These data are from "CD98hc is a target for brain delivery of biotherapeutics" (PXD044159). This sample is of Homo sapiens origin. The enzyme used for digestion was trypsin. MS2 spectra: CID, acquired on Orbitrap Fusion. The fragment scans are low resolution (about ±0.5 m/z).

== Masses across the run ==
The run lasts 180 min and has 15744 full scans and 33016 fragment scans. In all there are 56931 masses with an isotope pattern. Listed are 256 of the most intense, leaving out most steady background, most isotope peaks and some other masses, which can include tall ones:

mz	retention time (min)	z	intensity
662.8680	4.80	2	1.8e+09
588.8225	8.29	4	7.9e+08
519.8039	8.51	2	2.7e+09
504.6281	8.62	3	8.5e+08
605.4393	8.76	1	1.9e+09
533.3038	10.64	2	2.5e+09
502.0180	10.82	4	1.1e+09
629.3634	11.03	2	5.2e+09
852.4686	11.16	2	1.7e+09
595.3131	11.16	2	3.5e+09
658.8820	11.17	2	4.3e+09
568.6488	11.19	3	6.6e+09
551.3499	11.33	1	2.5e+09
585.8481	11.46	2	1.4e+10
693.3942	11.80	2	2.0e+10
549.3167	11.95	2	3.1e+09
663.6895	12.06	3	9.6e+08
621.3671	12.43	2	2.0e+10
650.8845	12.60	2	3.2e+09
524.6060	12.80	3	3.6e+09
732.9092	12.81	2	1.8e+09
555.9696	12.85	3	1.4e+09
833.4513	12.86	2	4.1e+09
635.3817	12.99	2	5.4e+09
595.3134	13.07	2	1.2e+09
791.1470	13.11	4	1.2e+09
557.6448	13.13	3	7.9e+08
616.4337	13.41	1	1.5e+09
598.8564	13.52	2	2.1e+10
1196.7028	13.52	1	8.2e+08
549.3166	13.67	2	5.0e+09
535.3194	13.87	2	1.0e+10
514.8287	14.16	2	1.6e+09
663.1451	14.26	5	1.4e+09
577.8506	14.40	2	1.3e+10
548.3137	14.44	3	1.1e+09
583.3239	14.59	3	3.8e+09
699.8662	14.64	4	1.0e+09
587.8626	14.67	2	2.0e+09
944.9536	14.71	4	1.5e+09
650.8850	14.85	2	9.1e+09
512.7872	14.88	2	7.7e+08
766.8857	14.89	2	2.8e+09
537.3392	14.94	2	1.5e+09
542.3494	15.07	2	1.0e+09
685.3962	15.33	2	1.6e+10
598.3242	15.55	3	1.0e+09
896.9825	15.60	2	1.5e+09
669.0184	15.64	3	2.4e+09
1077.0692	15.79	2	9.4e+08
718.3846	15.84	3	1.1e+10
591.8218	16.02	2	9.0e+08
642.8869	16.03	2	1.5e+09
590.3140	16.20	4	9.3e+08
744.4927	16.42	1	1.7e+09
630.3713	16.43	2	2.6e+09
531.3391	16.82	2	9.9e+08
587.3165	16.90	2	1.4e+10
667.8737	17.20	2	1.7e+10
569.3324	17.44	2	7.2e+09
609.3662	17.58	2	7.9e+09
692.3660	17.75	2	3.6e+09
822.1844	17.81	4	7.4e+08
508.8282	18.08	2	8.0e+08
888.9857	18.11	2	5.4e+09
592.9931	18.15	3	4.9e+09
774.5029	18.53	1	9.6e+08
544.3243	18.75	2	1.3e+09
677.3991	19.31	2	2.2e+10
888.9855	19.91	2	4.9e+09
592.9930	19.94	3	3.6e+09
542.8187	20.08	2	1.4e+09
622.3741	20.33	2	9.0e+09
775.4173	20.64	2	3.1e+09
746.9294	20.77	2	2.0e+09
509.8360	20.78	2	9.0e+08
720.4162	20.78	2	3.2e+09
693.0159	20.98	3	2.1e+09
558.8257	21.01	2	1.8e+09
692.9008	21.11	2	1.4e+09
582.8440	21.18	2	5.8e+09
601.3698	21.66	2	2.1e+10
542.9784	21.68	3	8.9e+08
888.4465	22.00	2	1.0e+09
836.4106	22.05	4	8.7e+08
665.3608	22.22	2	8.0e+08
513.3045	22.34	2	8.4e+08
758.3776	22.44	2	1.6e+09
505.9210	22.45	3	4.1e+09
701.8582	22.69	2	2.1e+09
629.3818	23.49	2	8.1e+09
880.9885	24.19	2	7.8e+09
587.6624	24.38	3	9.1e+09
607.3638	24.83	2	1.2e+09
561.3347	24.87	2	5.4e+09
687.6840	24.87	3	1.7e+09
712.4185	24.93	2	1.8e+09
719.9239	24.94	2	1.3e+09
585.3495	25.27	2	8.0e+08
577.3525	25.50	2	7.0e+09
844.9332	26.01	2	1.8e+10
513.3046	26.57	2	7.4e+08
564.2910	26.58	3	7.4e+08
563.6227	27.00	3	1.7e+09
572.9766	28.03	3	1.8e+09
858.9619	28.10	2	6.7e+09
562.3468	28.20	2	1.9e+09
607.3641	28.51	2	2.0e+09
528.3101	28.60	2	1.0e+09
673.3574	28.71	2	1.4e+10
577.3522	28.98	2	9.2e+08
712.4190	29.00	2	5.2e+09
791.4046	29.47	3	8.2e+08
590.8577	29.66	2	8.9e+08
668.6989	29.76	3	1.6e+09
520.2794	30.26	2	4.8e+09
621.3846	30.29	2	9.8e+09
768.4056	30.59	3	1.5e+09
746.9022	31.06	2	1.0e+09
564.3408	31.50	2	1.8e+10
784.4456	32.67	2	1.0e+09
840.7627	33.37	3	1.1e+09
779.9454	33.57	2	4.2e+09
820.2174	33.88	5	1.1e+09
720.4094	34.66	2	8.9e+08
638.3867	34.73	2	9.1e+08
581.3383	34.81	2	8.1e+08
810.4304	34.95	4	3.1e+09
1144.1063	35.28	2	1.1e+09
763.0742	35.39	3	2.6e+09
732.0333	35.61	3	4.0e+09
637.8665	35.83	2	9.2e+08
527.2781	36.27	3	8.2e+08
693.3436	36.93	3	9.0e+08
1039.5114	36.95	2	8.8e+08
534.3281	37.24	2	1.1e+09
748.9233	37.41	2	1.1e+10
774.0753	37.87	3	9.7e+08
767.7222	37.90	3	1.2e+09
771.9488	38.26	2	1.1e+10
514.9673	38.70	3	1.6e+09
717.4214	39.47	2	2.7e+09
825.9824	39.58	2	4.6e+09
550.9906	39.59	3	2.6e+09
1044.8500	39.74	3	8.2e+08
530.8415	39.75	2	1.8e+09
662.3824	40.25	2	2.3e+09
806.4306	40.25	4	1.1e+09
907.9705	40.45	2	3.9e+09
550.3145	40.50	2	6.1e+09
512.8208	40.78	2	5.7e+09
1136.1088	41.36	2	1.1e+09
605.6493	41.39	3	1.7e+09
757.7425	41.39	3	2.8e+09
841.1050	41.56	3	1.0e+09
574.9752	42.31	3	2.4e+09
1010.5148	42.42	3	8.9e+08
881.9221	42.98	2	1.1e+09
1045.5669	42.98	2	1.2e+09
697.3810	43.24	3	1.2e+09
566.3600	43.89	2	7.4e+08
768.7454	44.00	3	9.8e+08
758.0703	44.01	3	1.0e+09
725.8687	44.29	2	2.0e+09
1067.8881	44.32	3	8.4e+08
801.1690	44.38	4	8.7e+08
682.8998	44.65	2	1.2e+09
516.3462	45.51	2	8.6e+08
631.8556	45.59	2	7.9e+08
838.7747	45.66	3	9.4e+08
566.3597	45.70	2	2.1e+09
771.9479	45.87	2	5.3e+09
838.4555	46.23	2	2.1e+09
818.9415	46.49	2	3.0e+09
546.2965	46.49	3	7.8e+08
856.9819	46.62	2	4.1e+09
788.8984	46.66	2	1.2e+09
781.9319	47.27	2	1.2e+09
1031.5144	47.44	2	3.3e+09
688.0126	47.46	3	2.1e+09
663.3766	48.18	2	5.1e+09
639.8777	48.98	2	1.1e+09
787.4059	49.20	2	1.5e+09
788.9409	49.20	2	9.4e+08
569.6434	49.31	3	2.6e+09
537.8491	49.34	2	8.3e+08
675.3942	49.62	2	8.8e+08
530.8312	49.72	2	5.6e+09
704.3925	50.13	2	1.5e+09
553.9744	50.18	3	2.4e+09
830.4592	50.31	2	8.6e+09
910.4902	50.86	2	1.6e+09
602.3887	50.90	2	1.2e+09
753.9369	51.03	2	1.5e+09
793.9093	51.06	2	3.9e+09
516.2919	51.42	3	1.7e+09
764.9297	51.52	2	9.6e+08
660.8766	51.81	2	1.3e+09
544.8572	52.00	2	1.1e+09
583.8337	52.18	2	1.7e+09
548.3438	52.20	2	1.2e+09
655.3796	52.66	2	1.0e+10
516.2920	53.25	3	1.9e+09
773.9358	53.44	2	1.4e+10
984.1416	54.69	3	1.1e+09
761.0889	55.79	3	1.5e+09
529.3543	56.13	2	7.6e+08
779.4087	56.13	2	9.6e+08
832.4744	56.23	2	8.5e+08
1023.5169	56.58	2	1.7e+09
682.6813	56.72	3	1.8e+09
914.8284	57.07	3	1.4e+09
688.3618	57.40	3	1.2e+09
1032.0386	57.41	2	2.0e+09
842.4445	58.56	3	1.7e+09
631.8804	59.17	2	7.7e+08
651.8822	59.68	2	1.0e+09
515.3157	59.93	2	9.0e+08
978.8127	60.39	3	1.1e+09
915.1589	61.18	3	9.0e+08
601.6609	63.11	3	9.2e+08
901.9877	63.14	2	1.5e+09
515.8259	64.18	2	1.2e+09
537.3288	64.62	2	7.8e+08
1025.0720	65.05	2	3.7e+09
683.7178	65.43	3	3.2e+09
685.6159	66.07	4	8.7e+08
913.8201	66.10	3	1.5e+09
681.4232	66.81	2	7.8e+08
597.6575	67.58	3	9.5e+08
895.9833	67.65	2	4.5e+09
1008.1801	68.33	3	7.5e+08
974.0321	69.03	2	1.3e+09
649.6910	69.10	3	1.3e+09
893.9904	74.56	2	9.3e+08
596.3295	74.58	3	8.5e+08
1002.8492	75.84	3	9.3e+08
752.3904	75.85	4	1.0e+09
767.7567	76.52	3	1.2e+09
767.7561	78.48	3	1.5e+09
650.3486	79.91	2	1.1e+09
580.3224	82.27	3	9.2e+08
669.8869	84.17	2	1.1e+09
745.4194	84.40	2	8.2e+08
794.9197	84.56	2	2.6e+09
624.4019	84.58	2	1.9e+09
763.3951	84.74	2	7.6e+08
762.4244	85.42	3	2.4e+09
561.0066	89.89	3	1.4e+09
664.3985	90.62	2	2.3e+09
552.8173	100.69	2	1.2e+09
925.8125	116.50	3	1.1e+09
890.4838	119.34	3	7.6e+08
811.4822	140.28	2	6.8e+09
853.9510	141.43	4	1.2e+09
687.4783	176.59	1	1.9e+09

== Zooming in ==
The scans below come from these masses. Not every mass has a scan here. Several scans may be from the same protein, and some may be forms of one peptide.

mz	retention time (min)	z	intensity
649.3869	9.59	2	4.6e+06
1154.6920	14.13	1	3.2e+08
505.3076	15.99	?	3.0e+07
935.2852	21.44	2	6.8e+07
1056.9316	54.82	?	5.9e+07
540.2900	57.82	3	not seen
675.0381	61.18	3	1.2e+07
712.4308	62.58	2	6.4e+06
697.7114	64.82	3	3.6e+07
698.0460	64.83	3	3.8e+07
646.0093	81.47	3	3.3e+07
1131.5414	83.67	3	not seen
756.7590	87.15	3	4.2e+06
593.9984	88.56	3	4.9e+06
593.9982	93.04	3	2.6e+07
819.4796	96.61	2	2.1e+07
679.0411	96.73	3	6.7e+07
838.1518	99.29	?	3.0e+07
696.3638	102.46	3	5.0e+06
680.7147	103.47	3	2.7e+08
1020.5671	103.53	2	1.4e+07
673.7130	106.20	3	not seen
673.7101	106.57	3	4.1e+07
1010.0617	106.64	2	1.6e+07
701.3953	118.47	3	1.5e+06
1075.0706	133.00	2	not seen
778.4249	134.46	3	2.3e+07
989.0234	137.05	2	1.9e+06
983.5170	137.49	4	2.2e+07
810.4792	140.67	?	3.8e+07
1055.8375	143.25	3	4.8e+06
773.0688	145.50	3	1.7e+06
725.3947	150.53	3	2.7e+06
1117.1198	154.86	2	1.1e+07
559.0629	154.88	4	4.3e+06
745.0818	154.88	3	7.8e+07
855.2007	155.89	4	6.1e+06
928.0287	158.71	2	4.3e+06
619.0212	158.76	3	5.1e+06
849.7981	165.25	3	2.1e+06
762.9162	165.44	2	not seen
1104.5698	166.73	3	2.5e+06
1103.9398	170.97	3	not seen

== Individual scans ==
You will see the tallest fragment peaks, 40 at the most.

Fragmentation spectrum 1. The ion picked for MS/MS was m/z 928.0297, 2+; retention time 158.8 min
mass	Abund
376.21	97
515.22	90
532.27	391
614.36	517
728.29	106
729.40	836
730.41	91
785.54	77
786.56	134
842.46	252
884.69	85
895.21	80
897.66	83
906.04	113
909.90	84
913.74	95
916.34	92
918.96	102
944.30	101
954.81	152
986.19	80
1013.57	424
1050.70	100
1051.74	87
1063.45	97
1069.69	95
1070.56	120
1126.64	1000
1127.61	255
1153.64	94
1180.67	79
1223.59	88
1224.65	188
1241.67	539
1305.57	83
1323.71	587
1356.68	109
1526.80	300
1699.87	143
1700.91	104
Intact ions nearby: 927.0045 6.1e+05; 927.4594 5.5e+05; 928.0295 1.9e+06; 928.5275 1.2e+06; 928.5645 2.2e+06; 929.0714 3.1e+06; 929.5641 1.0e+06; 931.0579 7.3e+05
Peak assignments:
y4-NH3 515.22
y4 532.27
b4 614.36
b5 729.40
b5 isotope 730.41
y7-H2O 785.54
b6 842.46
precursor-H2O^2 918.96
y9 1013.57
y10 1126.64
y10 isotope 1127.61
b9 1153.64
y11-H2O 1223.59
b10 1224.65
y11 1241.67
b11 1323.71
y12 1356.68
y14 1526.80
Putative peptide: (+229.16)-VGLDDLPLTAVPPYR
Posterior probability: 99%

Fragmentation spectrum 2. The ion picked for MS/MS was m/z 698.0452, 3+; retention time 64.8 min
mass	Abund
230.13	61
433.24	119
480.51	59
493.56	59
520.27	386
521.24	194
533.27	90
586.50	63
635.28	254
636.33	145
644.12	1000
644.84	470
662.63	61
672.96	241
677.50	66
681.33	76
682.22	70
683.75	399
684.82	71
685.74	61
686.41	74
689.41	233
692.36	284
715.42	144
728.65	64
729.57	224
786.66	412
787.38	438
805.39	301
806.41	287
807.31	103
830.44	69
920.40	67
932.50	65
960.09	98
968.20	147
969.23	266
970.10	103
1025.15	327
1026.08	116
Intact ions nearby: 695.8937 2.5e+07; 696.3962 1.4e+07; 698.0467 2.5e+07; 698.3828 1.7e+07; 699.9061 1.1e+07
Peak assignments:
y2 433.24
b7^2 493.56
y3 520.27
b8^2 586.50
y4 635.28
b9^2 644.12
y10-H2O^2 644.84
b4-NH3 681.33
b12^2 786.66
y13-H2O^2 or y6-H2O 787.38
y6 805.39
y7 920.40
Putative peptide: (+229.16)-NRPTSISWDGLDSGK(+229.16) selected as M+1
Posterior probability: 45%
Alternatives: (+229.16)-N(+0.98)RPTSISWDGLDSGK(+229.16) [25%]; (+229.16)-NR(+0.98)PTSISWDGLDSGK(+229.16) [5%]

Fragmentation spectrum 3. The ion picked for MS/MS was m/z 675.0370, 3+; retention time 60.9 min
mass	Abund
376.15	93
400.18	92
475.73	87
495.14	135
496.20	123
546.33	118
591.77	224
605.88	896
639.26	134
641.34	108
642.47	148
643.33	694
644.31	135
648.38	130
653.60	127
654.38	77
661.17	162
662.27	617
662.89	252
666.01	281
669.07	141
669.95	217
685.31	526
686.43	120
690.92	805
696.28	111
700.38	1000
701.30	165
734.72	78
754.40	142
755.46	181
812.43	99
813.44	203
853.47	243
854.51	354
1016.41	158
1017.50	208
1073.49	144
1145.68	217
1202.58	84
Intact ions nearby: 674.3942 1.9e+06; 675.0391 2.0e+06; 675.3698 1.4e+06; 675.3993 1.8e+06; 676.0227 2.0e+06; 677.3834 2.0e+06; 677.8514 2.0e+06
Peak assignments:
y1 376.15
b2 400.18
y7^2 475.73
y3 546.33
b10^2 605.88
y4 643.33
y4 isotope 644.31
b11^2 662.27
precursor-H2O^3 669.07
y11^2 669.95
b5 685.31
b5 isotope 686.43
b12^2 690.92
y5 700.38
y5 isotope 701.30
y14^2 812.43
y6 813.44
b8 1016.41
b9 1073.49
Putative peptide: (+229.16)-GIP(+15.99)GDP(+15.99)AFGHLGPP(+15.99)GK(+229.16)
Posterior probability: 70%

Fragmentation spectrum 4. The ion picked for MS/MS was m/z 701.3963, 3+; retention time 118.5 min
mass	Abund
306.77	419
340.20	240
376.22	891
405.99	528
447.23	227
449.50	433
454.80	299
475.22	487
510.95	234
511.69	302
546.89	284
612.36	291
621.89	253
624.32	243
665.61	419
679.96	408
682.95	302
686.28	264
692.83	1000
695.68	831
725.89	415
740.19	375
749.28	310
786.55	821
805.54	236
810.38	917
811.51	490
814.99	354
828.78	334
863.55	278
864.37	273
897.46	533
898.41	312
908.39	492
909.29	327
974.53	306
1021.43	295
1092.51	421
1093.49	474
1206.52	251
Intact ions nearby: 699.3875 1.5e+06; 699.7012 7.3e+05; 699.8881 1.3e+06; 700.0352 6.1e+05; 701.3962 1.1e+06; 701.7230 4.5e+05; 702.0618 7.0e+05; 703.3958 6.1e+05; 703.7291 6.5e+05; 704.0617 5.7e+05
Peak assignments:
y3^2 306.77
y1 376.22
b5^2 454.80
y2 475.22
b7^2 546.89
y3 612.36
y10-H2O^2 624.32
b10-H2O^2 686.28
b12-H2O^2 805.54
y5 810.38
y5 isotope 811.51
y6 897.46
y6 isotope 898.41
b5 908.39
b5 isotope 909.29
b6 1021.43
b7 1092.51
Putative peptide: (+229.16)-WYEEALAISPTHVK(+229.16)
Posterior probability: 99%

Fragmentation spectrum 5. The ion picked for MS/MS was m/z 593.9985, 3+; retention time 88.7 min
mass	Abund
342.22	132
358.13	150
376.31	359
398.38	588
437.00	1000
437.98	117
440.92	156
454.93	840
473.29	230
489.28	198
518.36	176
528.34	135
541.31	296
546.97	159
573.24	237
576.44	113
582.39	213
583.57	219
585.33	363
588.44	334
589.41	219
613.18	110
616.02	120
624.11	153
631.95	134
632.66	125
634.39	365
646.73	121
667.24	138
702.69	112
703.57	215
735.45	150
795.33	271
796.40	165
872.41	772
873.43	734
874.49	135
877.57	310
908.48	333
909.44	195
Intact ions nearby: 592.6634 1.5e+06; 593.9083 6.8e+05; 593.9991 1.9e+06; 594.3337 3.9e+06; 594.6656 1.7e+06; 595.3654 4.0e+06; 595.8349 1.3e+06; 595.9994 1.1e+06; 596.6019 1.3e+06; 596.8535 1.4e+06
Peak assignments:
b2 358.13
y8^2 437.00
b8^2 454.93
b4 528.34
b11^2 583.57
b12^2 632.66
b7 795.33
b7 isotope 796.40
y8 872.41
b8 908.48
b8 isotope 909.44
Putative peptide: (+229.16)-GAP(+15.99)GPP(+15.99)GLP(+15.99)GSVDLLR
Posterior probability: 35%

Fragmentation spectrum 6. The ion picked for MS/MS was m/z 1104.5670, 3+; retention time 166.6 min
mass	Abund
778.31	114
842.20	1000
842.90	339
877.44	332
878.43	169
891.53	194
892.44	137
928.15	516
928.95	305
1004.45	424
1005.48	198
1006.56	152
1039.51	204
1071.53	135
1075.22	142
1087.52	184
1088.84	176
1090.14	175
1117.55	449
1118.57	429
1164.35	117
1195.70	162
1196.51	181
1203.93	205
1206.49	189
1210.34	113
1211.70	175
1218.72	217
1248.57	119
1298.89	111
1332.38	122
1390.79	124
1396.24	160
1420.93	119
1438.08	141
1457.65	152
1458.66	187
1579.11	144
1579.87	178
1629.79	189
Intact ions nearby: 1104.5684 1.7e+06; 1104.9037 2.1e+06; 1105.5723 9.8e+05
Peak assignments:
b5 778.31
y11^2 842.20
y5 877.44
y5 isotope 878.43
b6 891.53
b6 isotope 892.44
y13^2 928.15
b7 1004.45
b7 isotope 1005.48
b16^2 1039.51
y7 1087.52
b8 1117.55
b9-H2O 1196.51
b11 1457.65
b13 1629.79
Putative peptide: (+229.16)-SSEMNILIPQDGDYREFPIPEQFK(+229.16)
Posterior probability: 90%

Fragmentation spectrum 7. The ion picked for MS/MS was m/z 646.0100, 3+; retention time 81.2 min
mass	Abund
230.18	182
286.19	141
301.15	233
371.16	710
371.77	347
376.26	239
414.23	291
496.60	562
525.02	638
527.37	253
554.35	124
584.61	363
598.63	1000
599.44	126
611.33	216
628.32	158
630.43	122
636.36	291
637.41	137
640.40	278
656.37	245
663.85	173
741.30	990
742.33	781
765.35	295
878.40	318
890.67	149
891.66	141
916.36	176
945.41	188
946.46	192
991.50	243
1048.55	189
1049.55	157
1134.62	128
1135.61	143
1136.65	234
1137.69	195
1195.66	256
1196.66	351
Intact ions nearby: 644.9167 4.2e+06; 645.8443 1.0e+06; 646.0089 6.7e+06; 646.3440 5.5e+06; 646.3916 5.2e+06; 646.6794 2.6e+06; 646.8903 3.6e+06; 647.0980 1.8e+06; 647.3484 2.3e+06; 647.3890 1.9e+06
Peak assignments:
y5^2 or y2-H2O 286.19
b1 301.15
y7^2 371.16
b9^2 496.60
b10^2 525.02
b4 554.35
b11^2 598.63
b5 611.33
y6 628.32
y7 741.30
b8 878.40
y9 945.41
b9 991.50
b10 1048.55
b10 isotope 1049.55
b11 1195.66
Putative peptide: (+229.16)-AGPVGPP(+15.99)GLGFP(+15.99)GPP(+15.99)GER
Posterior probability: 60%

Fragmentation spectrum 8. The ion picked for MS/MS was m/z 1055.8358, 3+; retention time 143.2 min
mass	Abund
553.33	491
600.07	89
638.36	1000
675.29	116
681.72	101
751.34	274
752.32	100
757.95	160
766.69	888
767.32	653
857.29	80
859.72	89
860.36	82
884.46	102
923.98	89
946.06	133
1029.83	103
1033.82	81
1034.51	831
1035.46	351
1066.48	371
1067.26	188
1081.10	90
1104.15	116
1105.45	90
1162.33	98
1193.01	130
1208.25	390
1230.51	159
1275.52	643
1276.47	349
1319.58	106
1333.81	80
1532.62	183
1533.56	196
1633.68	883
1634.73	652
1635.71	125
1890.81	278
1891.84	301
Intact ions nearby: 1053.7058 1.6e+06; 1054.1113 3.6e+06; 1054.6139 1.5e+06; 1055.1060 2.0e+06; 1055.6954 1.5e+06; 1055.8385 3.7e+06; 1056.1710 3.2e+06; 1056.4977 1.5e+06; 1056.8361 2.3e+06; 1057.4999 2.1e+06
Peak assignments:
y11^2 553.33
y13^2 638.36
y7 675.29
y14^2 681.72
b5 751.34
b5 isotope 752.32
y16-H2O^2 757.95
y16^2 766.69
y18^2 859.72
y19^2 923.98
b17^2 946.06
b8 1034.51
b8 isotope 1035.46
y22^2 1066.48
y11 1105.45
y12 1162.33
y25^2 1208.25
y13 1275.52
y13 isotope 1276.47
b11 1319.58
y16 1532.62
y16 isotope 1533.56
b14 1633.68
b14 isotope 1634.73
b17 1890.81
b17 isotope 1891.84
Putative peptide: (+229.16)-GFIGFP(+15.99)GLP(+15.99)GDQGEP(+15.99)GSP(+15.99)GP(+15.99)P(+15.99)GFSGIDGAR
Posterior probability: 35%

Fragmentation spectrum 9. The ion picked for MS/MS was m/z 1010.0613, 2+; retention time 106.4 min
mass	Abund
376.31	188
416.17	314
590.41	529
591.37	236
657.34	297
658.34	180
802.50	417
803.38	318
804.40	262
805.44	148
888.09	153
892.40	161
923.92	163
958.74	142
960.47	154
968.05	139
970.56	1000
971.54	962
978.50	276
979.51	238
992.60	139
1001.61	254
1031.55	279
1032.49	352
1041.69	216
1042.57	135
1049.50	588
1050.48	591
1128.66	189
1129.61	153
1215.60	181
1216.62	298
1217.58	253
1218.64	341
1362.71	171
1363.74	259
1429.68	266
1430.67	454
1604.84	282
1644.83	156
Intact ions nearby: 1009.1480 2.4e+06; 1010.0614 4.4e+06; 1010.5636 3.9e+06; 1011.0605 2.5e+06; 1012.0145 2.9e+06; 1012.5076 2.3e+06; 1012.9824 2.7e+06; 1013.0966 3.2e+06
Peak assignments:
y1 376.31
b2 416.17
y3 590.41
y3 isotope 591.37
b4 657.34
y5 802.50
b5 804.40
b5 isotope 805.44
b7-H2O 960.47
y7 970.56
b7 978.50
b8-H2O 1031.55
b8-NH3 1032.49
y8 1041.69
y8 isotope 1042.57
b8 1049.50
y9 1128.66
y9 isotope 1129.61
y10 1215.60
y11 1362.71
b12 1429.68
Putative peptide: (+229.16)-ADLQFSSAPAPDTLK(+229.16)
Posterior probability: 99%

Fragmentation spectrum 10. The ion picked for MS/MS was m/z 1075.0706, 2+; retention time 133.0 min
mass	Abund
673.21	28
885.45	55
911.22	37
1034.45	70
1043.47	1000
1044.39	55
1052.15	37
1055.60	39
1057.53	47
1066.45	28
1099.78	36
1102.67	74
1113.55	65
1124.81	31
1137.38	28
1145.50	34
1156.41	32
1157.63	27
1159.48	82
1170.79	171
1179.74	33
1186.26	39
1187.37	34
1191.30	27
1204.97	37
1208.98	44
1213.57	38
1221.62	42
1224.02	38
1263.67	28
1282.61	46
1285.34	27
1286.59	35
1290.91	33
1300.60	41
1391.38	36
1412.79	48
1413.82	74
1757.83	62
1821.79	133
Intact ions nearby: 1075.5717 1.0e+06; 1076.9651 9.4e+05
Peak assignments:
y16^2 911.22
y11 1282.61
b11 1412.79
Putative peptide: (+229.16)-VPLSQLLTSEDM(+15.99)TVSQR
Posterior probability: 60%

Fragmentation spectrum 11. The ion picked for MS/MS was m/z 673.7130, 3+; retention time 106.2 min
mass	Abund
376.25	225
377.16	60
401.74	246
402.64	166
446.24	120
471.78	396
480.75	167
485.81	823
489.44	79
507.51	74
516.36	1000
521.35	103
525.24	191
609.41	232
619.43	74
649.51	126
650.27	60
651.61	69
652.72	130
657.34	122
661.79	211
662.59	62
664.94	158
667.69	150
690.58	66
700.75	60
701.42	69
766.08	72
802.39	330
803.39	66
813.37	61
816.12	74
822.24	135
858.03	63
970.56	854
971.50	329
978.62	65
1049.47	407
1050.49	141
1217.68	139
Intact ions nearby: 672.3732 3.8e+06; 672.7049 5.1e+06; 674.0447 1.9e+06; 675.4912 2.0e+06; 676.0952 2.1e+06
The same neutral mass as scan 9, at another charge and at about the same time. Shared peaks include that scan's b4, b7, b8, y1 and y7.
Peak assignments:
y1 376.25
y1 isotope 377.16
y5^2 401.74
b6^2 446.24
b7-H2O^2 480.75
y7^2 485.81
y2 489.44
b8-H2O^2 516.36
y8^2 521.35
b8^2 525.24
b10^2 609.41
b4 657.34
precursor-H2O^3 667.69
b13^2 766.08
y5 or y13^2 802.39
b14-H2O^2 813.37
b14^2 822.24
y7 970.56
y7 isotope 971.50
b7 978.62
b8 1049.47
b8 isotope 1050.49
b10 1217.68
Putative peptide: (+229.16)-ADLQFSSAPAPDTLK(+229.16)
Posterior probability: 90%

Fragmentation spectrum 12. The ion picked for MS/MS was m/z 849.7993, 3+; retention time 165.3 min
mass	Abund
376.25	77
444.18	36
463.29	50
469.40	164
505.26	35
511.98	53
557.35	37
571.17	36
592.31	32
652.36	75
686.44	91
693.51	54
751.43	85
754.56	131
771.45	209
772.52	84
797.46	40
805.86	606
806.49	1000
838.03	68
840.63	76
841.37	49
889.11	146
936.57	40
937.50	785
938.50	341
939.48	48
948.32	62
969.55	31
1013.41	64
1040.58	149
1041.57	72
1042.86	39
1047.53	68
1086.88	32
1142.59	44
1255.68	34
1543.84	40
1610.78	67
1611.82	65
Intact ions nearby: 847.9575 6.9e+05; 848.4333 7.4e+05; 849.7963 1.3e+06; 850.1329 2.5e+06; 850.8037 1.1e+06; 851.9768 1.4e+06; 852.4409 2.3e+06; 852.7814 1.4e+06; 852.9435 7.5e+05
Peak assignments:
y1 376.25
y2 463.29
y6^2 469.40
y3 592.31
y4 693.51
y11^2 754.56
b5 771.45
b5 isotope 772.52
b13^2 805.86
y14^2 889.11
y15-H2O^2 936.57
y6 937.50
y6 isotope 938.50
b7 969.55
b8 1040.58
b8 isotope 1041.57
b13 1610.78
b13 isotope 1611.82
Putative peptide: (+229.16)-SVIEIPTAPMENVPFTESK(+229.16)
Posterior probability: 99%

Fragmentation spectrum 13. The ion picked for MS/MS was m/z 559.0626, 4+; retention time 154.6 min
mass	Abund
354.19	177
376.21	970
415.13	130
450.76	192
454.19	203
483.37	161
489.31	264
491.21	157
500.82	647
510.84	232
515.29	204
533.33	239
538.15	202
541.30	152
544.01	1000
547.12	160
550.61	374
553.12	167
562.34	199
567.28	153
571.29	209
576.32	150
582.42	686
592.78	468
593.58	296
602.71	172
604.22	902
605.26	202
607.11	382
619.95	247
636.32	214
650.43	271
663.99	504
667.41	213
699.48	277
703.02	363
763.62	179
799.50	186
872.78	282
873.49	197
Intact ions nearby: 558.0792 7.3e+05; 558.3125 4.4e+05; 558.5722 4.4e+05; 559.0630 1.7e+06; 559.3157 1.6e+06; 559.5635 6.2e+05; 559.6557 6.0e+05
Peak assignments:
y4^2 354.19
y1 376.21
y2 489.31
y7^2 510.84
b8^2 515.29
b9^2 550.61
y8^2 567.28
y9^2 602.71
b4 604.22
b4 isotope 605.26
b10^2 607.11
y3 636.32
b11^2 663.99
y10^2 667.41
b12^2 699.48
y11^2 703.02
b14^2 799.50
Putative peptide: (+229.16)-GPGYPQAEALLAEAM(+15.99)LK(+229.16)
Posterior probability: 99%

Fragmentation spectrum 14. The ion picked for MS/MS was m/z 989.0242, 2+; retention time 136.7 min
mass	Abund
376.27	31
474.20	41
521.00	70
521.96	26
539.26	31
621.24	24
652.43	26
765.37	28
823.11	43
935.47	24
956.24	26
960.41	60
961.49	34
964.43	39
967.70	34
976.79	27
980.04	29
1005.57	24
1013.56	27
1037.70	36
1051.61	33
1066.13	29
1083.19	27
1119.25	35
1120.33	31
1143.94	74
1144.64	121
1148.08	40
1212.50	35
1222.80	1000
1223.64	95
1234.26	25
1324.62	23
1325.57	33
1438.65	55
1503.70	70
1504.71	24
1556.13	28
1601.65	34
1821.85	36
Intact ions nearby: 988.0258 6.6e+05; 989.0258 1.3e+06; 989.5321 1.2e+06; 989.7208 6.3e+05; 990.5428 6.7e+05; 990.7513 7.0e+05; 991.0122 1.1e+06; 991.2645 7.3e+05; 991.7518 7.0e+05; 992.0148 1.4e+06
Peak assignments:
y1 376.27
b2 474.20
y2 539.26
b3 621.24
y3 652.43
y4 765.37
y6 964.43
precursor-H2O^2 980.04
b7 1013.56
y7 1051.61
b9 1212.50
b10 1325.57
b11 1438.65
y11 1503.70
y11 isotope 1504.71
b12 1601.65
Putative peptide: (+229.16)-EDFSSMSAQLLYK(+229.16)
Posterior probability: 99%

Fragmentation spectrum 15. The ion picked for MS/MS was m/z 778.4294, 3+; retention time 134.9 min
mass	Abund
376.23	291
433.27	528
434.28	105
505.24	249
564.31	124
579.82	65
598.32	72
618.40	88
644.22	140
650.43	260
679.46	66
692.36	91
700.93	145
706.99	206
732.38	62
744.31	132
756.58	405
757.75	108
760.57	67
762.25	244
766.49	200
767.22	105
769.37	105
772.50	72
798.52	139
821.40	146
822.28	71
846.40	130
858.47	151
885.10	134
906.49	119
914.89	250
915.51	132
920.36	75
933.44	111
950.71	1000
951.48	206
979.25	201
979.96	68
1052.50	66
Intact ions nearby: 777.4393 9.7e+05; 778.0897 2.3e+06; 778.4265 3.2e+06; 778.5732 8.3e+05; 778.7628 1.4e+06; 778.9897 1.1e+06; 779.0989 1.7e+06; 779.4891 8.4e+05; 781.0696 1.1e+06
Peak assignments:
y1 376.23
y2 505.24
b4 598.32
y3 618.40
b10^2 644.22
b11^2 700.93
y4 732.38
b12^2 744.31
precursor-H2O^3 772.50
b6 798.52
y5 846.40
b14^2 858.47
b15^2 914.89
y6 933.44
b16^2 979.96
Putative peptide: (+229.16)-TPAVSISC(+57.02)LELSNNLEK(+229.16)
Posterior probability: 99%

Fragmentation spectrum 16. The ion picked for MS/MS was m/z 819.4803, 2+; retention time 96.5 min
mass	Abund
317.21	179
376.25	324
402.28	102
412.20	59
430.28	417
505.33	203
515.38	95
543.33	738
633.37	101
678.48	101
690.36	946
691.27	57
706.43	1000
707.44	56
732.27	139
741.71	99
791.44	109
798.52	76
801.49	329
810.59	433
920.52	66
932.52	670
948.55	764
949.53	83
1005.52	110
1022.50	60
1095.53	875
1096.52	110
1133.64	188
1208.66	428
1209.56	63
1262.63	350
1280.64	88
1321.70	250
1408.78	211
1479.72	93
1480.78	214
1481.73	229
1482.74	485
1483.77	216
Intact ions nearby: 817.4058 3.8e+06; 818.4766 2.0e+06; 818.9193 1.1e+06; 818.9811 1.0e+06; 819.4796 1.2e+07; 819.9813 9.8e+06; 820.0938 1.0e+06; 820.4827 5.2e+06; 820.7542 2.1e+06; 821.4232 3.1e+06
Peak assignments:
b1 317.21
y1 376.25
a2 402.28
b2-H2O 412.20
b2 430.28
y2 505.33
a3 515.38
b3 543.33
y3 633.37
a4 678.48
y4 690.36
y4 isotope 691.27
b4 706.43
b4 isotope 707.44
a5 791.44
b5-H2O 801.49
precursor-H2O^2 810.59
a6 920.52
y6 932.52
b6 948.55
b6 isotope 949.53
b7 1005.52
y7 1095.53
y7 isotope 1096.52
b8 1133.64
y8 1208.66
y8 isotope 1209.56
b9 1262.63
y9 1321.70
Putative peptide: (+229.16)-SLLYLEGQEK(+229.16)
Posterior probability: 99%

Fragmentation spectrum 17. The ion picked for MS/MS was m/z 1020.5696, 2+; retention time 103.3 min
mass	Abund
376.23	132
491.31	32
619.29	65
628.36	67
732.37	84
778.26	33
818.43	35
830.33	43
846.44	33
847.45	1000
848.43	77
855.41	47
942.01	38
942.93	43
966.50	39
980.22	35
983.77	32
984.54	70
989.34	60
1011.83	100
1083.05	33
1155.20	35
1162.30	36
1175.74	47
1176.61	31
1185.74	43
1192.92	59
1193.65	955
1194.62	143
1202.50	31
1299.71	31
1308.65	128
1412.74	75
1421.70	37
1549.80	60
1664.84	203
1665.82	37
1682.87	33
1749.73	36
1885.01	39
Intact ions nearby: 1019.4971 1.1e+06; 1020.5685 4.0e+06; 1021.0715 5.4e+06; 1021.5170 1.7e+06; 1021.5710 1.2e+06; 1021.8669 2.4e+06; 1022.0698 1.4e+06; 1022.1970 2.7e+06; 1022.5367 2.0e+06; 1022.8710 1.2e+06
Peak assignments:
y1 376.23
y2 491.31
b3 619.29
y3 628.36
b4 732.37
b5-NH3 830.33
b5 847.45
b5 isotope 848.43
y5 855.41
y6-NH3 966.50
precursor-H2O^2 1011.83
y8-H2O 1175.74
b8 1185.74
y8 1193.65
y8 isotope 1194.62
b9 1299.71
y9 1308.65
b10 1412.74
y10 1421.70
b11 1549.80
b12 1664.84
y12 1682.87
Putative peptide: (+229.16)-QNFIDPLQNLHDK(+229.16)
Posterior probability: 99%

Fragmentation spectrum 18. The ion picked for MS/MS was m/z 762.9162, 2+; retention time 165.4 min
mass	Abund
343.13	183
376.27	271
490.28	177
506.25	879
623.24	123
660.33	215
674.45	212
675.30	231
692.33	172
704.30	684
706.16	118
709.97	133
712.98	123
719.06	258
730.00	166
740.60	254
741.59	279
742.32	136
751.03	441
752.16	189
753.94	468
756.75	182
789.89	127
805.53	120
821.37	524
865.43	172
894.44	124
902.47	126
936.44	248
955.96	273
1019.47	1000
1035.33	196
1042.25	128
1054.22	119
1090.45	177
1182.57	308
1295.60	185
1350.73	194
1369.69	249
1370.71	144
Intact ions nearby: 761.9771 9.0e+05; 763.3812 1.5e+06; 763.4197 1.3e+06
Peak assignments:
b1 343.13
b2 490.28
y4 506.25
y6-NH3 675.30
y6 692.33
b4 704.30
precursor-H2O^2 753.94
y7 821.37
y8 936.44
b7 1019.47
y9 1035.33
b8 1090.45
y10 1182.57
b10 1350.73
Putative peptide: (+229.16)-LFVDEADAFLR
Posterior probability: 99%

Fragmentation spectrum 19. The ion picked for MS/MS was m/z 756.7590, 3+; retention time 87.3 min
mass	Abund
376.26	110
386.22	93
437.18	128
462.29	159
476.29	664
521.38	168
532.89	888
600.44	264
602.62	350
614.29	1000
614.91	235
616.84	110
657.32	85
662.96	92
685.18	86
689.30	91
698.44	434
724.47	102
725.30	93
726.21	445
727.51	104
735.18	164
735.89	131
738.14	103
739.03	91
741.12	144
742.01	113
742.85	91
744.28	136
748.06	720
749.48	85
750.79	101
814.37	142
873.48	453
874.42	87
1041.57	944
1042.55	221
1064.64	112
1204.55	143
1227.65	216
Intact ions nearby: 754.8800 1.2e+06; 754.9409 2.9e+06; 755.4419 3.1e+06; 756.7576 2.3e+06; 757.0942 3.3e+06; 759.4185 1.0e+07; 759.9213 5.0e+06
Peak assignments:
y1 376.26
b6^2 476.29
y8^2 521.38
b7^2 532.89
y9^2 602.62
b8^2 614.29
b9^2 662.96
y4 689.30
b10^2 698.44
b11-H2O^2 738.14
precursor-H2O^3 750.79
b5 814.37
y6 873.48
y6 isotope 874.42
y8 1041.57
y8 isotope 1042.55
b7 1064.64
y9 1204.55
b8 1227.65
Putative peptide: (+229.16)-LTIQEHLYPAPSSPEK(+229.16)
Posterior probability: 99%

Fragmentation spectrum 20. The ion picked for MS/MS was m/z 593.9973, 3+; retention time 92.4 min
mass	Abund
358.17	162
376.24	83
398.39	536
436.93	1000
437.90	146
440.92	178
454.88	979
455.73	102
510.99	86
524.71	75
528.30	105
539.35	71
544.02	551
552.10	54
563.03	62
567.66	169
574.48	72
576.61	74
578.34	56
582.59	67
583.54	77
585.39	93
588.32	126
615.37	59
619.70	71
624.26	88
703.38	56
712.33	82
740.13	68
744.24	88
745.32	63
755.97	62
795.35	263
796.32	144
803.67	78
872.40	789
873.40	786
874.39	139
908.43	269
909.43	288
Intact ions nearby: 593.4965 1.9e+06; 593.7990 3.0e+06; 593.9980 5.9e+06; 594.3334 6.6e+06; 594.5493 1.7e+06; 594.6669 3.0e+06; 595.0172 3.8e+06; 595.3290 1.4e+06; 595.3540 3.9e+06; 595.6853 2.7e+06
Peak assignments:
b2 358.17
b7^2 398.39
y8^2 436.93
b8^2 454.88
b4 528.30
y11^2 578.34
precursor-H2O^3 588.32
y5 615.37
y14^2 712.33
b7 795.35
b7 isotope 796.32
y8 872.40
b8 908.43
Putative peptide: (+229.16)-GAP(+15.99)GPP(+15.99)GLP(+15.99)GSVDLLR
Posterior probability: 40%

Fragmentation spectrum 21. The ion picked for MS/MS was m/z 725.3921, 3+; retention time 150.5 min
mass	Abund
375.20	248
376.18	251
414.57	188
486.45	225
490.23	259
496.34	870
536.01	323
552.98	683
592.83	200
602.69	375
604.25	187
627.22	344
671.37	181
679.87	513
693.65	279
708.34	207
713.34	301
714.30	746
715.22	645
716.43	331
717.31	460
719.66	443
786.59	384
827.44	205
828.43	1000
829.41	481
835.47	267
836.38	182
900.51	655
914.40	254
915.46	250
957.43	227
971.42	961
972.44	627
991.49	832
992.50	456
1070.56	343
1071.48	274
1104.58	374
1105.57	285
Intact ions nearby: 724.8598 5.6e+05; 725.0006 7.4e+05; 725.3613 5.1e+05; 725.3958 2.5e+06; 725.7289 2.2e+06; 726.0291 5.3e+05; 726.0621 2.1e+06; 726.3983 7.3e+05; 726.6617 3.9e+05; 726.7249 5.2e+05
Peak assignments:
y3 375.20
y9^2 486.45
y4 490.23
y10^2 536.01
b8^2 602.69
y5 627.22
y6 714.30
precursor-H2O^3 719.66
y7 827.44
b5 828.43
b5 isotope 829.41
b14^2 900.51
y8 914.40
b15^2 957.43
y9 971.42
y9 isotope 972.44
b6 991.49
b6 isotope 992.50
y10 1070.56
y10 isotope 1071.48
b7 1104.58
b7 isotope 1105.57
Putative peptide: (+229.16)-NLEELYLVGSLSHDISR
Posterior probability: 99%

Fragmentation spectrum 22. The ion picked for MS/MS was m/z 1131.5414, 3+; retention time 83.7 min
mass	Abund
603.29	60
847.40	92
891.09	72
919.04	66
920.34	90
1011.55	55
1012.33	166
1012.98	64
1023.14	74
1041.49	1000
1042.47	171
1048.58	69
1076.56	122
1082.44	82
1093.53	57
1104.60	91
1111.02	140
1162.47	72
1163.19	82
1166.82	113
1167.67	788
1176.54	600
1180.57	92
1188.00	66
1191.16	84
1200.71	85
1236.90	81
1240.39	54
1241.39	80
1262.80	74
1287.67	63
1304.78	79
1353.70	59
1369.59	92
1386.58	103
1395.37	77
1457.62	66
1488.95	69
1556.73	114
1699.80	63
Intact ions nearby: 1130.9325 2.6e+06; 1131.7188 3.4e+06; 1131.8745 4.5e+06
Peak assignments:
y6 or b14^2 847.40
b15^2 891.09
y15^2 919.04
b6 920.34
b17^2 1012.33
y8 1041.49
y8 isotope 1042.47
b18^2 1076.56
b19-H2O^2 1111.02
b20-H2O^2 1167.67
b20^2 1176.54
y22^2 1236.90
y10 1241.39
b10 1287.67
b23^2 1353.70
y11 1369.59
b11 1386.58
b13 1556.73
y14 1699.80
Putative peptide: (+229.16)-C(+57.02)AVC(+57.02)EAPAQAVAVHSQDQSIPPC(+57.02)PQTWR
Posterior probability: 90%

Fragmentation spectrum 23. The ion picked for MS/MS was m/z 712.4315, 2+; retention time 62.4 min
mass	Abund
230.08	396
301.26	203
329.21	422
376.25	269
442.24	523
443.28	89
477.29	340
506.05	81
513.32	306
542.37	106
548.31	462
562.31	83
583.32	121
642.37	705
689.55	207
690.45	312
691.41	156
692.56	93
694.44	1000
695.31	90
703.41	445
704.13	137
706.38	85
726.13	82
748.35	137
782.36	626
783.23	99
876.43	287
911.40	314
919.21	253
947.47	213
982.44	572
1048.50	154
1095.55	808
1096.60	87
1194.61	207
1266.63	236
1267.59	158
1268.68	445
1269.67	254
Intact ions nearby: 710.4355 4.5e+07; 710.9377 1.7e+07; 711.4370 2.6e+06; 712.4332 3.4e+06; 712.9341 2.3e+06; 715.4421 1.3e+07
Peak assignments:
a1 301.26
b1 329.21
y1 376.25
b2 442.24
b2 isotope 443.28
y2 477.29
b3 513.32
y3 548.31
b4 642.37
precursor-H2O^2 703.41
precursor-NH3^2 704.13
y5 782.36
y5 isotope 783.23
b6 876.43
y6 911.40
b7 947.47
y7 982.44
b8 1048.50
y8 1095.55
y8 isotope 1096.60
Putative peptide: (+229.16)-VIAEAYATK(+229.16)
Posterior probability: 99%

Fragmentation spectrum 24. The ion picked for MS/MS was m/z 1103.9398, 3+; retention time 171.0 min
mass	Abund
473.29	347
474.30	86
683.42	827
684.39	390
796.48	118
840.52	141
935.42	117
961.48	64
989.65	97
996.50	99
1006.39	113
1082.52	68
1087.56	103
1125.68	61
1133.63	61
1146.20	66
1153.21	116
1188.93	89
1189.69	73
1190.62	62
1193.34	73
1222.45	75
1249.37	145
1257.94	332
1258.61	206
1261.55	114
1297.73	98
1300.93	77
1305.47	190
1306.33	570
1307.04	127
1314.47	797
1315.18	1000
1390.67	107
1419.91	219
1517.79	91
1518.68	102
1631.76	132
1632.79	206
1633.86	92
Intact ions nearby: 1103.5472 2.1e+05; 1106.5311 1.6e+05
Peak assignments:
y2 473.29
y2 isotope 474.30
y4 683.42
y4 isotope 684.39
y5 796.48
y16^2 961.48
y7 996.50
y8 1125.68
b11 1133.63
y20-H2O^2 1193.34
b23^2 1222.45
b24^2 1257.94
b12 1261.55
b25^2 1314.47
b15 1517.79
b15 isotope 1518.68
b16 1631.76
Putative peptide: HGLANLTAELLQQGANPNLQTEEALPLPK(+229.16)
Posterior probability: 90%

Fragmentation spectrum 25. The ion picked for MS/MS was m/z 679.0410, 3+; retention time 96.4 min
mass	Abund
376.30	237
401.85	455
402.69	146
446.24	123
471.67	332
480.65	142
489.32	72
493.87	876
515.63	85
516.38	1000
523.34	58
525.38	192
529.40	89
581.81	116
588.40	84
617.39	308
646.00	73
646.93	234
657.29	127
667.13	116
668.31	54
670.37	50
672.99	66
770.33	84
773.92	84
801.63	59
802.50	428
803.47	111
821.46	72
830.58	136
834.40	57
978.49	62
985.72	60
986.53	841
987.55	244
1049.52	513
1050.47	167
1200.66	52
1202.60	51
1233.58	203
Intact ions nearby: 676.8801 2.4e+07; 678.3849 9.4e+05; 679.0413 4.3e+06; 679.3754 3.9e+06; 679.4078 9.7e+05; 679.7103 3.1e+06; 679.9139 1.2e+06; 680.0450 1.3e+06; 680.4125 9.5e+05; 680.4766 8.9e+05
Compared with scan 11, the neutral mass is about 15.98 Da heavier. Shared peaks include that scan's b4, b6^2, b7, b8, b8^2, y1, y2 and y5^2. Moved by the same mass, divided by the ion's charge: that scan's b10 to 1233.58, b10^2 to 617.39, b13^2 to 773.92, b14^2 to 830.58, y7 to 986.53.
Peak assignments:
y1 376.30
y5^2 401.85
b6^2 446.24
b7-H2O^2 480.65
y2 489.32
y7^2 493.87
b8-H2O^2 516.38
b8^2 525.38
y8^2 or b3 529.40
b9^2 581.81
b10^2 617.39
b4 657.29
precursor-H2O^3 672.99
b13^2 773.92
y13-H2O^2 801.63
y5 802.50
y5 isotope 803.47
b14-H2O^2 821.46
b14^2 830.58
b7 978.49
y7 986.53
y7 isotope 987.55
b8 1049.52
b8 isotope 1050.47
b10 1233.58
Putative peptide: (+229.16)-ADLQFSSAP(+15.99)APDTLK(+229.16)
Posterior probability: 75%

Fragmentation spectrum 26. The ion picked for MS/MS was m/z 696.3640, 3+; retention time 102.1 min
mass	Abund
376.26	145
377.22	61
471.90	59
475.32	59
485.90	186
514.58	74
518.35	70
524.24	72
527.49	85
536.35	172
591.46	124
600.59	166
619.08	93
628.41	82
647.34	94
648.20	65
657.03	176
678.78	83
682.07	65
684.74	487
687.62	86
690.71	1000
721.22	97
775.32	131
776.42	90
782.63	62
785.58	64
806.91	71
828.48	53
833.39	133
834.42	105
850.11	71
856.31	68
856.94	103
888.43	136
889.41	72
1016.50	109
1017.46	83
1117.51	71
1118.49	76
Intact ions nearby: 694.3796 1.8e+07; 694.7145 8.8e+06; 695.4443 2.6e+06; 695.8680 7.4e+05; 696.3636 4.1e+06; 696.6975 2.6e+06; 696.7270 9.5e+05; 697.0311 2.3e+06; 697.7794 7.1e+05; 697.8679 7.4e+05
Peak assignments:
b1 377.22
b6^2 485.90
y4 518.35
b2 524.24
b7-H2O^2 527.49
b7^2 536.35
b8-H2O^2 591.46
b8^2 600.59
y5 647.34
b9^2 657.03
precursor-H2O^3 690.71
b10^2 721.22
y6 775.32
y13^2 782.63
b11^2 785.58
b5 833.39
b12^2 850.11
y7 888.43
y7 isotope 889.41
y8 1016.50
y8 isotope 1017.46
y9 1117.51
Putative peptide: (+229.16)-FFPPDHTQLQEELTR
Posterior probability: 99%

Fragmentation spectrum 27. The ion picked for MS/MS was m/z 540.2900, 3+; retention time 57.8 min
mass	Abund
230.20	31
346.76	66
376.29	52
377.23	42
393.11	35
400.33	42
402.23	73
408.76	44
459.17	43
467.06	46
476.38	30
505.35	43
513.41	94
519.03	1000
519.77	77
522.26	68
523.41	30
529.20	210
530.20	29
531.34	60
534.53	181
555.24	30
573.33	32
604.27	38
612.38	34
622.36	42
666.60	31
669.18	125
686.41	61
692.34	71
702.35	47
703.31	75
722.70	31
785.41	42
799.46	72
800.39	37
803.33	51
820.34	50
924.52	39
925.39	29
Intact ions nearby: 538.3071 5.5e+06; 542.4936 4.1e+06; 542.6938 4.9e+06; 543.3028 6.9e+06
Peak assignments:
y6^2 400.33
y3 402.23
y4-NH3 522.26
y4-NH3 isotope 523.41
b3 529.20
b3 isotope 530.20
precursor-H2O^3 534.53
y5-NH3 669.18
y5 686.41
b4 692.34
y6 799.46
y6 isotope 800.39
b5 820.34
Putative peptide: (+229.16)-DIAYQLM(+15.99)HNIR
Posterior probability: 99%

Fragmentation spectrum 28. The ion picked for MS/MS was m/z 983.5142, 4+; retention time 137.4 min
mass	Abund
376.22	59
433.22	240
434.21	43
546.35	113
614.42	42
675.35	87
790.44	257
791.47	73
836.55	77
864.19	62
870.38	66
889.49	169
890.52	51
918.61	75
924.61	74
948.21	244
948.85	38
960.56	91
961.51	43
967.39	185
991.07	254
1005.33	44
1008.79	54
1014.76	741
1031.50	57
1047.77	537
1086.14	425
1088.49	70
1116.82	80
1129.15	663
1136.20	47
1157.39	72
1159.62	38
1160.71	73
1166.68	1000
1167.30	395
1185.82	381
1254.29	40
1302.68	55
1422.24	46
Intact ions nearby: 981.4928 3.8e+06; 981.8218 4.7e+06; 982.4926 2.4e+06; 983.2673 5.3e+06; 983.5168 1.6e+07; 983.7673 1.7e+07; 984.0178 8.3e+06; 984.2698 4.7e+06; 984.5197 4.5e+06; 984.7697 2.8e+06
Peak assignments:
y1 376.22
y2 433.22
y2 isotope 434.21
y3 546.35
y4 675.35
y5 790.44
y5 isotope 791.47
y6 889.49
y6 isotope 890.52
b23^3 948.21
y7 960.56
y7 isotope 961.51
b24^3 967.39
b25^3 991.07
b26^3 1014.76
b27^3 1047.77
b28^3 1086.14
y9 1088.49
y19^2 1116.82
b29^3 1129.15
b18^2 1136.20
y10 1159.62
b30^3 1166.68
b31^3 1185.82
b20^2 1254.29
y22^2 1302.68
Putative peptide: (+229.16)-WSGPLSLQEVDEQPQHPLHVTYAGAAVDELGK(+229.16) selected as M+1
Posterior probability: 55%
Alternatives: (+229.16)-WSGPLSLQEVDEQPQ(+0.98)HPLHVTYAGAAVDELGK(+229.16) [10%]; (+229.16)-WSGPLSLQEVDEQ(+0.98)PQHPLHVTYAGAAVDELGK(+229.16) [10%]; (+229.16)-WSGPLSLQ(+0.98)EVDEQPQHPLHVTYAGAAVDELGK(+229.16) [10%]

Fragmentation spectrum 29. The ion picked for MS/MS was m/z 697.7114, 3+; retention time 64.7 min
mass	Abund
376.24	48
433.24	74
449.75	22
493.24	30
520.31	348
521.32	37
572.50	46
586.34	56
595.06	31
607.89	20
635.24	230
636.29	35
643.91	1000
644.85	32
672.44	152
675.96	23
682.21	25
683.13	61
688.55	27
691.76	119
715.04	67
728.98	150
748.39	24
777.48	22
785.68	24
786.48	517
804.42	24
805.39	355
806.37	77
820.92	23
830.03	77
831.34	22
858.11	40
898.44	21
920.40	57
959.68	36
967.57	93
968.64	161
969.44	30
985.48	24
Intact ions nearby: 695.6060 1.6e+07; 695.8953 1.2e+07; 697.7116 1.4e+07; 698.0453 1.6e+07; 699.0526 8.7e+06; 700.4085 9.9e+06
Peak assignments:
y1 376.24
y2 433.24
b6^2 449.75
b7^2 493.24
y3 520.31
y3 isotope 521.32
b8^2 586.34
y4 635.24
y4 isotope 636.29
b9^2 643.91
b10^2 672.44
precursor-H2O^3 691.76
b11^2 728.98
y5 748.39
b12^2 786.48
y6 805.39
y6 isotope 806.37
b13^2 830.03
b6 898.44
y7 920.40
b7-H2O 967.57
b7 985.48
Putative peptide: (+229.16)-NRPTSISWDGLDSGK(+229.16)
Posterior probability: 99%

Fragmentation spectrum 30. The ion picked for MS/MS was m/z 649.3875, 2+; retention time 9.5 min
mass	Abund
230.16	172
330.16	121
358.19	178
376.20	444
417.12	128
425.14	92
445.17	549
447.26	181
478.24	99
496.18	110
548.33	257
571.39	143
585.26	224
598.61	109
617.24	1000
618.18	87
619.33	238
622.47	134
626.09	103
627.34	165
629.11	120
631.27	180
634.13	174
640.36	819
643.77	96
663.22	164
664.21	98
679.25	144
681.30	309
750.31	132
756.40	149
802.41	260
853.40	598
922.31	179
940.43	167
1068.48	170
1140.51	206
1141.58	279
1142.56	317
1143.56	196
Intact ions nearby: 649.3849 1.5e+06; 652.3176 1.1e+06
Peak assignments:
a2 330.16
b2 358.19
y1 376.20
a3 417.12
b3 445.17
y2 447.26
y3 548.33
y4 619.33
precursor-H2O^2 640.36
b5 679.25
b6 750.31
y5 756.40
y6 853.40
b8 922.31
y7 940.43
Putative peptide: (+229.16)-GASPHATAK(+229.16)
Posterior probability: 99%

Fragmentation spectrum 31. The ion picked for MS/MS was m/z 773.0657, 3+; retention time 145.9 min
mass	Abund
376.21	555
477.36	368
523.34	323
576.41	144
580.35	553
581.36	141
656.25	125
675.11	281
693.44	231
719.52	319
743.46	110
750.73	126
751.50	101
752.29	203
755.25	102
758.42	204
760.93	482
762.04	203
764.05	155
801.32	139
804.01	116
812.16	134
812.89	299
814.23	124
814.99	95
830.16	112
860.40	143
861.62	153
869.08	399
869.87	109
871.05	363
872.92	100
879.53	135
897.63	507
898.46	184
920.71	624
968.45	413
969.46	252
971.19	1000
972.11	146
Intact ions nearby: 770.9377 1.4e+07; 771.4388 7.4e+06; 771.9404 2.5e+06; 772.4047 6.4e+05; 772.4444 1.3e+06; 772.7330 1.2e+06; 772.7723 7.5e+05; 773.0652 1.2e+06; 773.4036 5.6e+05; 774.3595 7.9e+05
Peak assignments:
y1 376.21
y2 523.34
y3 580.35
y3 isotope 581.36
y10^2 675.11
y4 693.44
b10^2 719.52
b13^2 869.08
y6 879.53
b14^2 897.63
b6 968.45
b6 isotope 969.46
b15^2 971.19
Putative peptide: (+229.16)-ALYDFEPENEGELGFK(+229.16) selected as M+1
Posterior probability: 90%

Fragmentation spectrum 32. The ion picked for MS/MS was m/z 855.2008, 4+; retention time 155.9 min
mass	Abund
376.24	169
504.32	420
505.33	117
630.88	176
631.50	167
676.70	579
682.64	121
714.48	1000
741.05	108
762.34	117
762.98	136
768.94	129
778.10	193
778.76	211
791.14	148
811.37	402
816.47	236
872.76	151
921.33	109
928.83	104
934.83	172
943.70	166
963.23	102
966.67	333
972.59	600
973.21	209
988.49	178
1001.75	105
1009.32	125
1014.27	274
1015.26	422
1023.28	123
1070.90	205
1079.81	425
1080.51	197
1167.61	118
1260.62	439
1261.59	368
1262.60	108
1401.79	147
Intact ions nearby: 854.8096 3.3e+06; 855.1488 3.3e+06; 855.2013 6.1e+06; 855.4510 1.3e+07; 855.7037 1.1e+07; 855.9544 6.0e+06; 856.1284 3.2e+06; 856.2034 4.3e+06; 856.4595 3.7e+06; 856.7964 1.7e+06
Peak assignments:
y1 376.24
y2 504.32
y2 isotope 505.33
y9^2 630.88
b19^3 682.64
b14^2 762.34
b15^2 791.14
b7 816.47
b16^2 872.76
b26^3 934.83
b18^2 972.59
b19-H2O^2 1014.27
b28^3 1015.26
b19^2 1023.28
b20^2 1079.81
y9 1260.62
y9 isotope 1261.59
Putative peptide: SHQDNHPLASLPLLGYSLTIPSESENIQK(+229.16)
Posterior probability: 90%

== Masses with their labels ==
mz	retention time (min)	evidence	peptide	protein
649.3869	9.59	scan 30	(+229.16)-GASPHATAK(+229.16)	ANK2
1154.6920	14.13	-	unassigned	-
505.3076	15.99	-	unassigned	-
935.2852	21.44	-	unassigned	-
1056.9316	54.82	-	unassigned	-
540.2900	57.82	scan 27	(+229.16)-DIAYQLM(+15.99)HNIR	ALPL
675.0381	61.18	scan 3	(+229.16)-GIP(+15.99)GDP(+15.99)AFGHLGPP(+15.99)GK(+229.16) (uncertain)	COL4A4, if the peptide is right
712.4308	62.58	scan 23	(+229.16)-VIAEAYATK(+229.16)	TTC7B
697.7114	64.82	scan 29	(+229.16)-NRPTSISWDGLDSGK(+229.16)	PEBP1
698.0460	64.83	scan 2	(+229.16)-NRPTSISWDGLDSGK(+229.16) selected as M+1 (only a guess)	PEBP1, if the peptide is right
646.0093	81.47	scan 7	(+229.16)-AGPVGPP(+15.99)GLGFP(+15.99)GPP(+15.99)GER (uncertain)	COL4A4, if the peptide is right
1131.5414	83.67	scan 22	(+229.16)-C(+57.02)AVC(+57.02)EAPAQAVAVHSQDQSIPPC(+57.02)PQTWR	COL4A4
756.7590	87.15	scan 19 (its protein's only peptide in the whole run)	(+229.16)-LTIQEHLYPAPSSPEK(+229.16)	FAM171A1 (rests on one peptide)
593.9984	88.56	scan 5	(+229.16)-GAP(+15.99)GPP(+15.99)GLP(+15.99)GSVDLLR (only a guess)	COL4A4, if the peptide is right
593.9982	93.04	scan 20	(+229.16)-GAP(+15.99)GPP(+15.99)GLP(+15.99)GSVDLLR (only a guess)	COL4A4, if the peptide is right
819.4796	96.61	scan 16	(+229.16)-SLLYLEGQEK(+229.16)	COL4A4
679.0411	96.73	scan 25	(+229.16)-ADLQFSSAP(+15.99)APDTLK(+229.16) (uncertain)	COL4A4, if the peptide is right
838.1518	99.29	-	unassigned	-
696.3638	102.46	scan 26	(+229.16)-FFPPDHTQLQEELTR	FARP1
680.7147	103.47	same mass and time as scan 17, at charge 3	(+229.16)-QNFIDPLQNLHDK(+229.16)	SH3GL2
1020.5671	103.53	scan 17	(+229.16)-QNFIDPLQNLHDK(+229.16)	SH3GL2
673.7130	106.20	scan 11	(+229.16)-ADLQFSSAPAPDTLK(+229.16)	COL4A4
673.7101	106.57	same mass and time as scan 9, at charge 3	(+229.16)-ADLQFSSAPAPDTLK(+229.16)	COL4A4
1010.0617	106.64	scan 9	(+229.16)-ADLQFSSAPAPDTLK(+229.16)	COL4A4
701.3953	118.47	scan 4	(+229.16)-WYEEALAISPTHVK(+229.16)	TTC7B
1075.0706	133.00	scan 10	(+229.16)-VPLSQLLTSEDM(+15.99)TVSQR (uncertain)	ESYT2, if the peptide is right
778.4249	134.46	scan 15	(+229.16)-TPAVSISC(+57.02)LELSNNLEK(+229.16)	SLC30A1
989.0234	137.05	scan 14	(+229.16)-EDFSSMSAQLLYK(+229.16)	ANKFY1
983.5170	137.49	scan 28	(+229.16)-WSGPLSLQEVDEQPQHPLHVTYAGAAVDELGK(+229.16) selected as M+1 (modification uncertain)	PEBP1
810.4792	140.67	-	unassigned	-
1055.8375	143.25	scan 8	(+229.16)-GFIGFP(+15.99)GLP(+15.99)GDQGEP(+15.99)GSP(+15.99)GP(+15.99)P(+15.99)GFSGIDGAR (only a guess)	COL4A4, if the peptide is right
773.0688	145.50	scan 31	(+229.16)-ALYDFEPENEGELGFK(+229.16) selected as M+1	SH3GL2
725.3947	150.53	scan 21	(+229.16)-NLEELYLVGSLSHDISR	LRRC8C
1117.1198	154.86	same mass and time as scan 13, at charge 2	(+229.16)-GPGYPQAEALLAEAM(+15.99)LK(+229.16)	SH3GL2
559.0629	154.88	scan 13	(+229.16)-GPGYPQAEALLAEAM(+15.99)LK(+229.16)	SH3GL2
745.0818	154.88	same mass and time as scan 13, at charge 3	(+229.16)-GPGYPQAEALLAEAM(+15.99)LK(+229.16)	SH3GL2
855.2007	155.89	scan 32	SHQDNHPLASLPLLGYSLTIPSESENIQK(+229.16)	FARP1
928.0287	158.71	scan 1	(+229.16)-VGLDDLPLTAVPPYR	TTC7B
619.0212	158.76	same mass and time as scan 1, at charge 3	(+229.16)-VGLDDLPLTAVPPYR	TTC7B
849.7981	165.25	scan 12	(+229.16)-SVIEIPTAPMENVPFTESK(+229.16)	ANK2
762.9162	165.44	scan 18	(+229.16)-LFVDEADAFLR	ATAD3A (or a close relative)
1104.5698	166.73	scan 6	(+229.16)-SSEMNILIPQDGDYREFPIPEQFK(+229.16)	CAP2
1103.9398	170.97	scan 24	HGLANLTAELLQQGANPNLQTEEALPLPK(+229.16)	ANKFY1

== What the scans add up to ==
- Scans 1, 4 and 23: 3 peptides of Tetratricopeptide repeat protein 7B (TTC7B, Q86TV6). These scans cover residues 123-137, 140-148 and 752-765 of its 843 residues.
- Scans 9, 11, 16 and 22: 3 peptides of Collagen alpha-4(IV) chain (COL4A4, P53420). These scans cover residues 1492-1501, 1566-1593 and 1657-1671 of its 1690 residues. Scans 3, 5, 7, 8, 20 and 25 may belong here too.
- Scans 12 and 30: 2 peptides of Ankyrin-2 (ANK2, Q01484). These scans cover residues 619-627 and 3283-3301 of its 3957 residues.
- Scans 13, 17 and 31: 3 peptides of Endophilin-A1 (SH3GL2, Q99962). These scans cover residues 83-99, 137-149 and 297-312 of its 352 residues.
- Scans 14 and 24: 2 peptides of Rabankyrin-5 (ANKFY1, Q9P2R3). These scans cover residues 200-212 and 501-529 of its 1169 residues.
- Scans 26 and 32: 2 peptides of FERM, ARHGEF and pleckstrin domain-containing protein 1 (FARP1, Q9Y4F1). These scans cover residues 119-133 and 966-994 of its 1045 residues.
- Scans 28 and 29: 2 peptides of Phosphatidylethanolamine-binding protein 1 (PEBP1, P30086). These scans cover residues 8-39 and 48-62 of its 187 residues. Scan 2 may belong here too.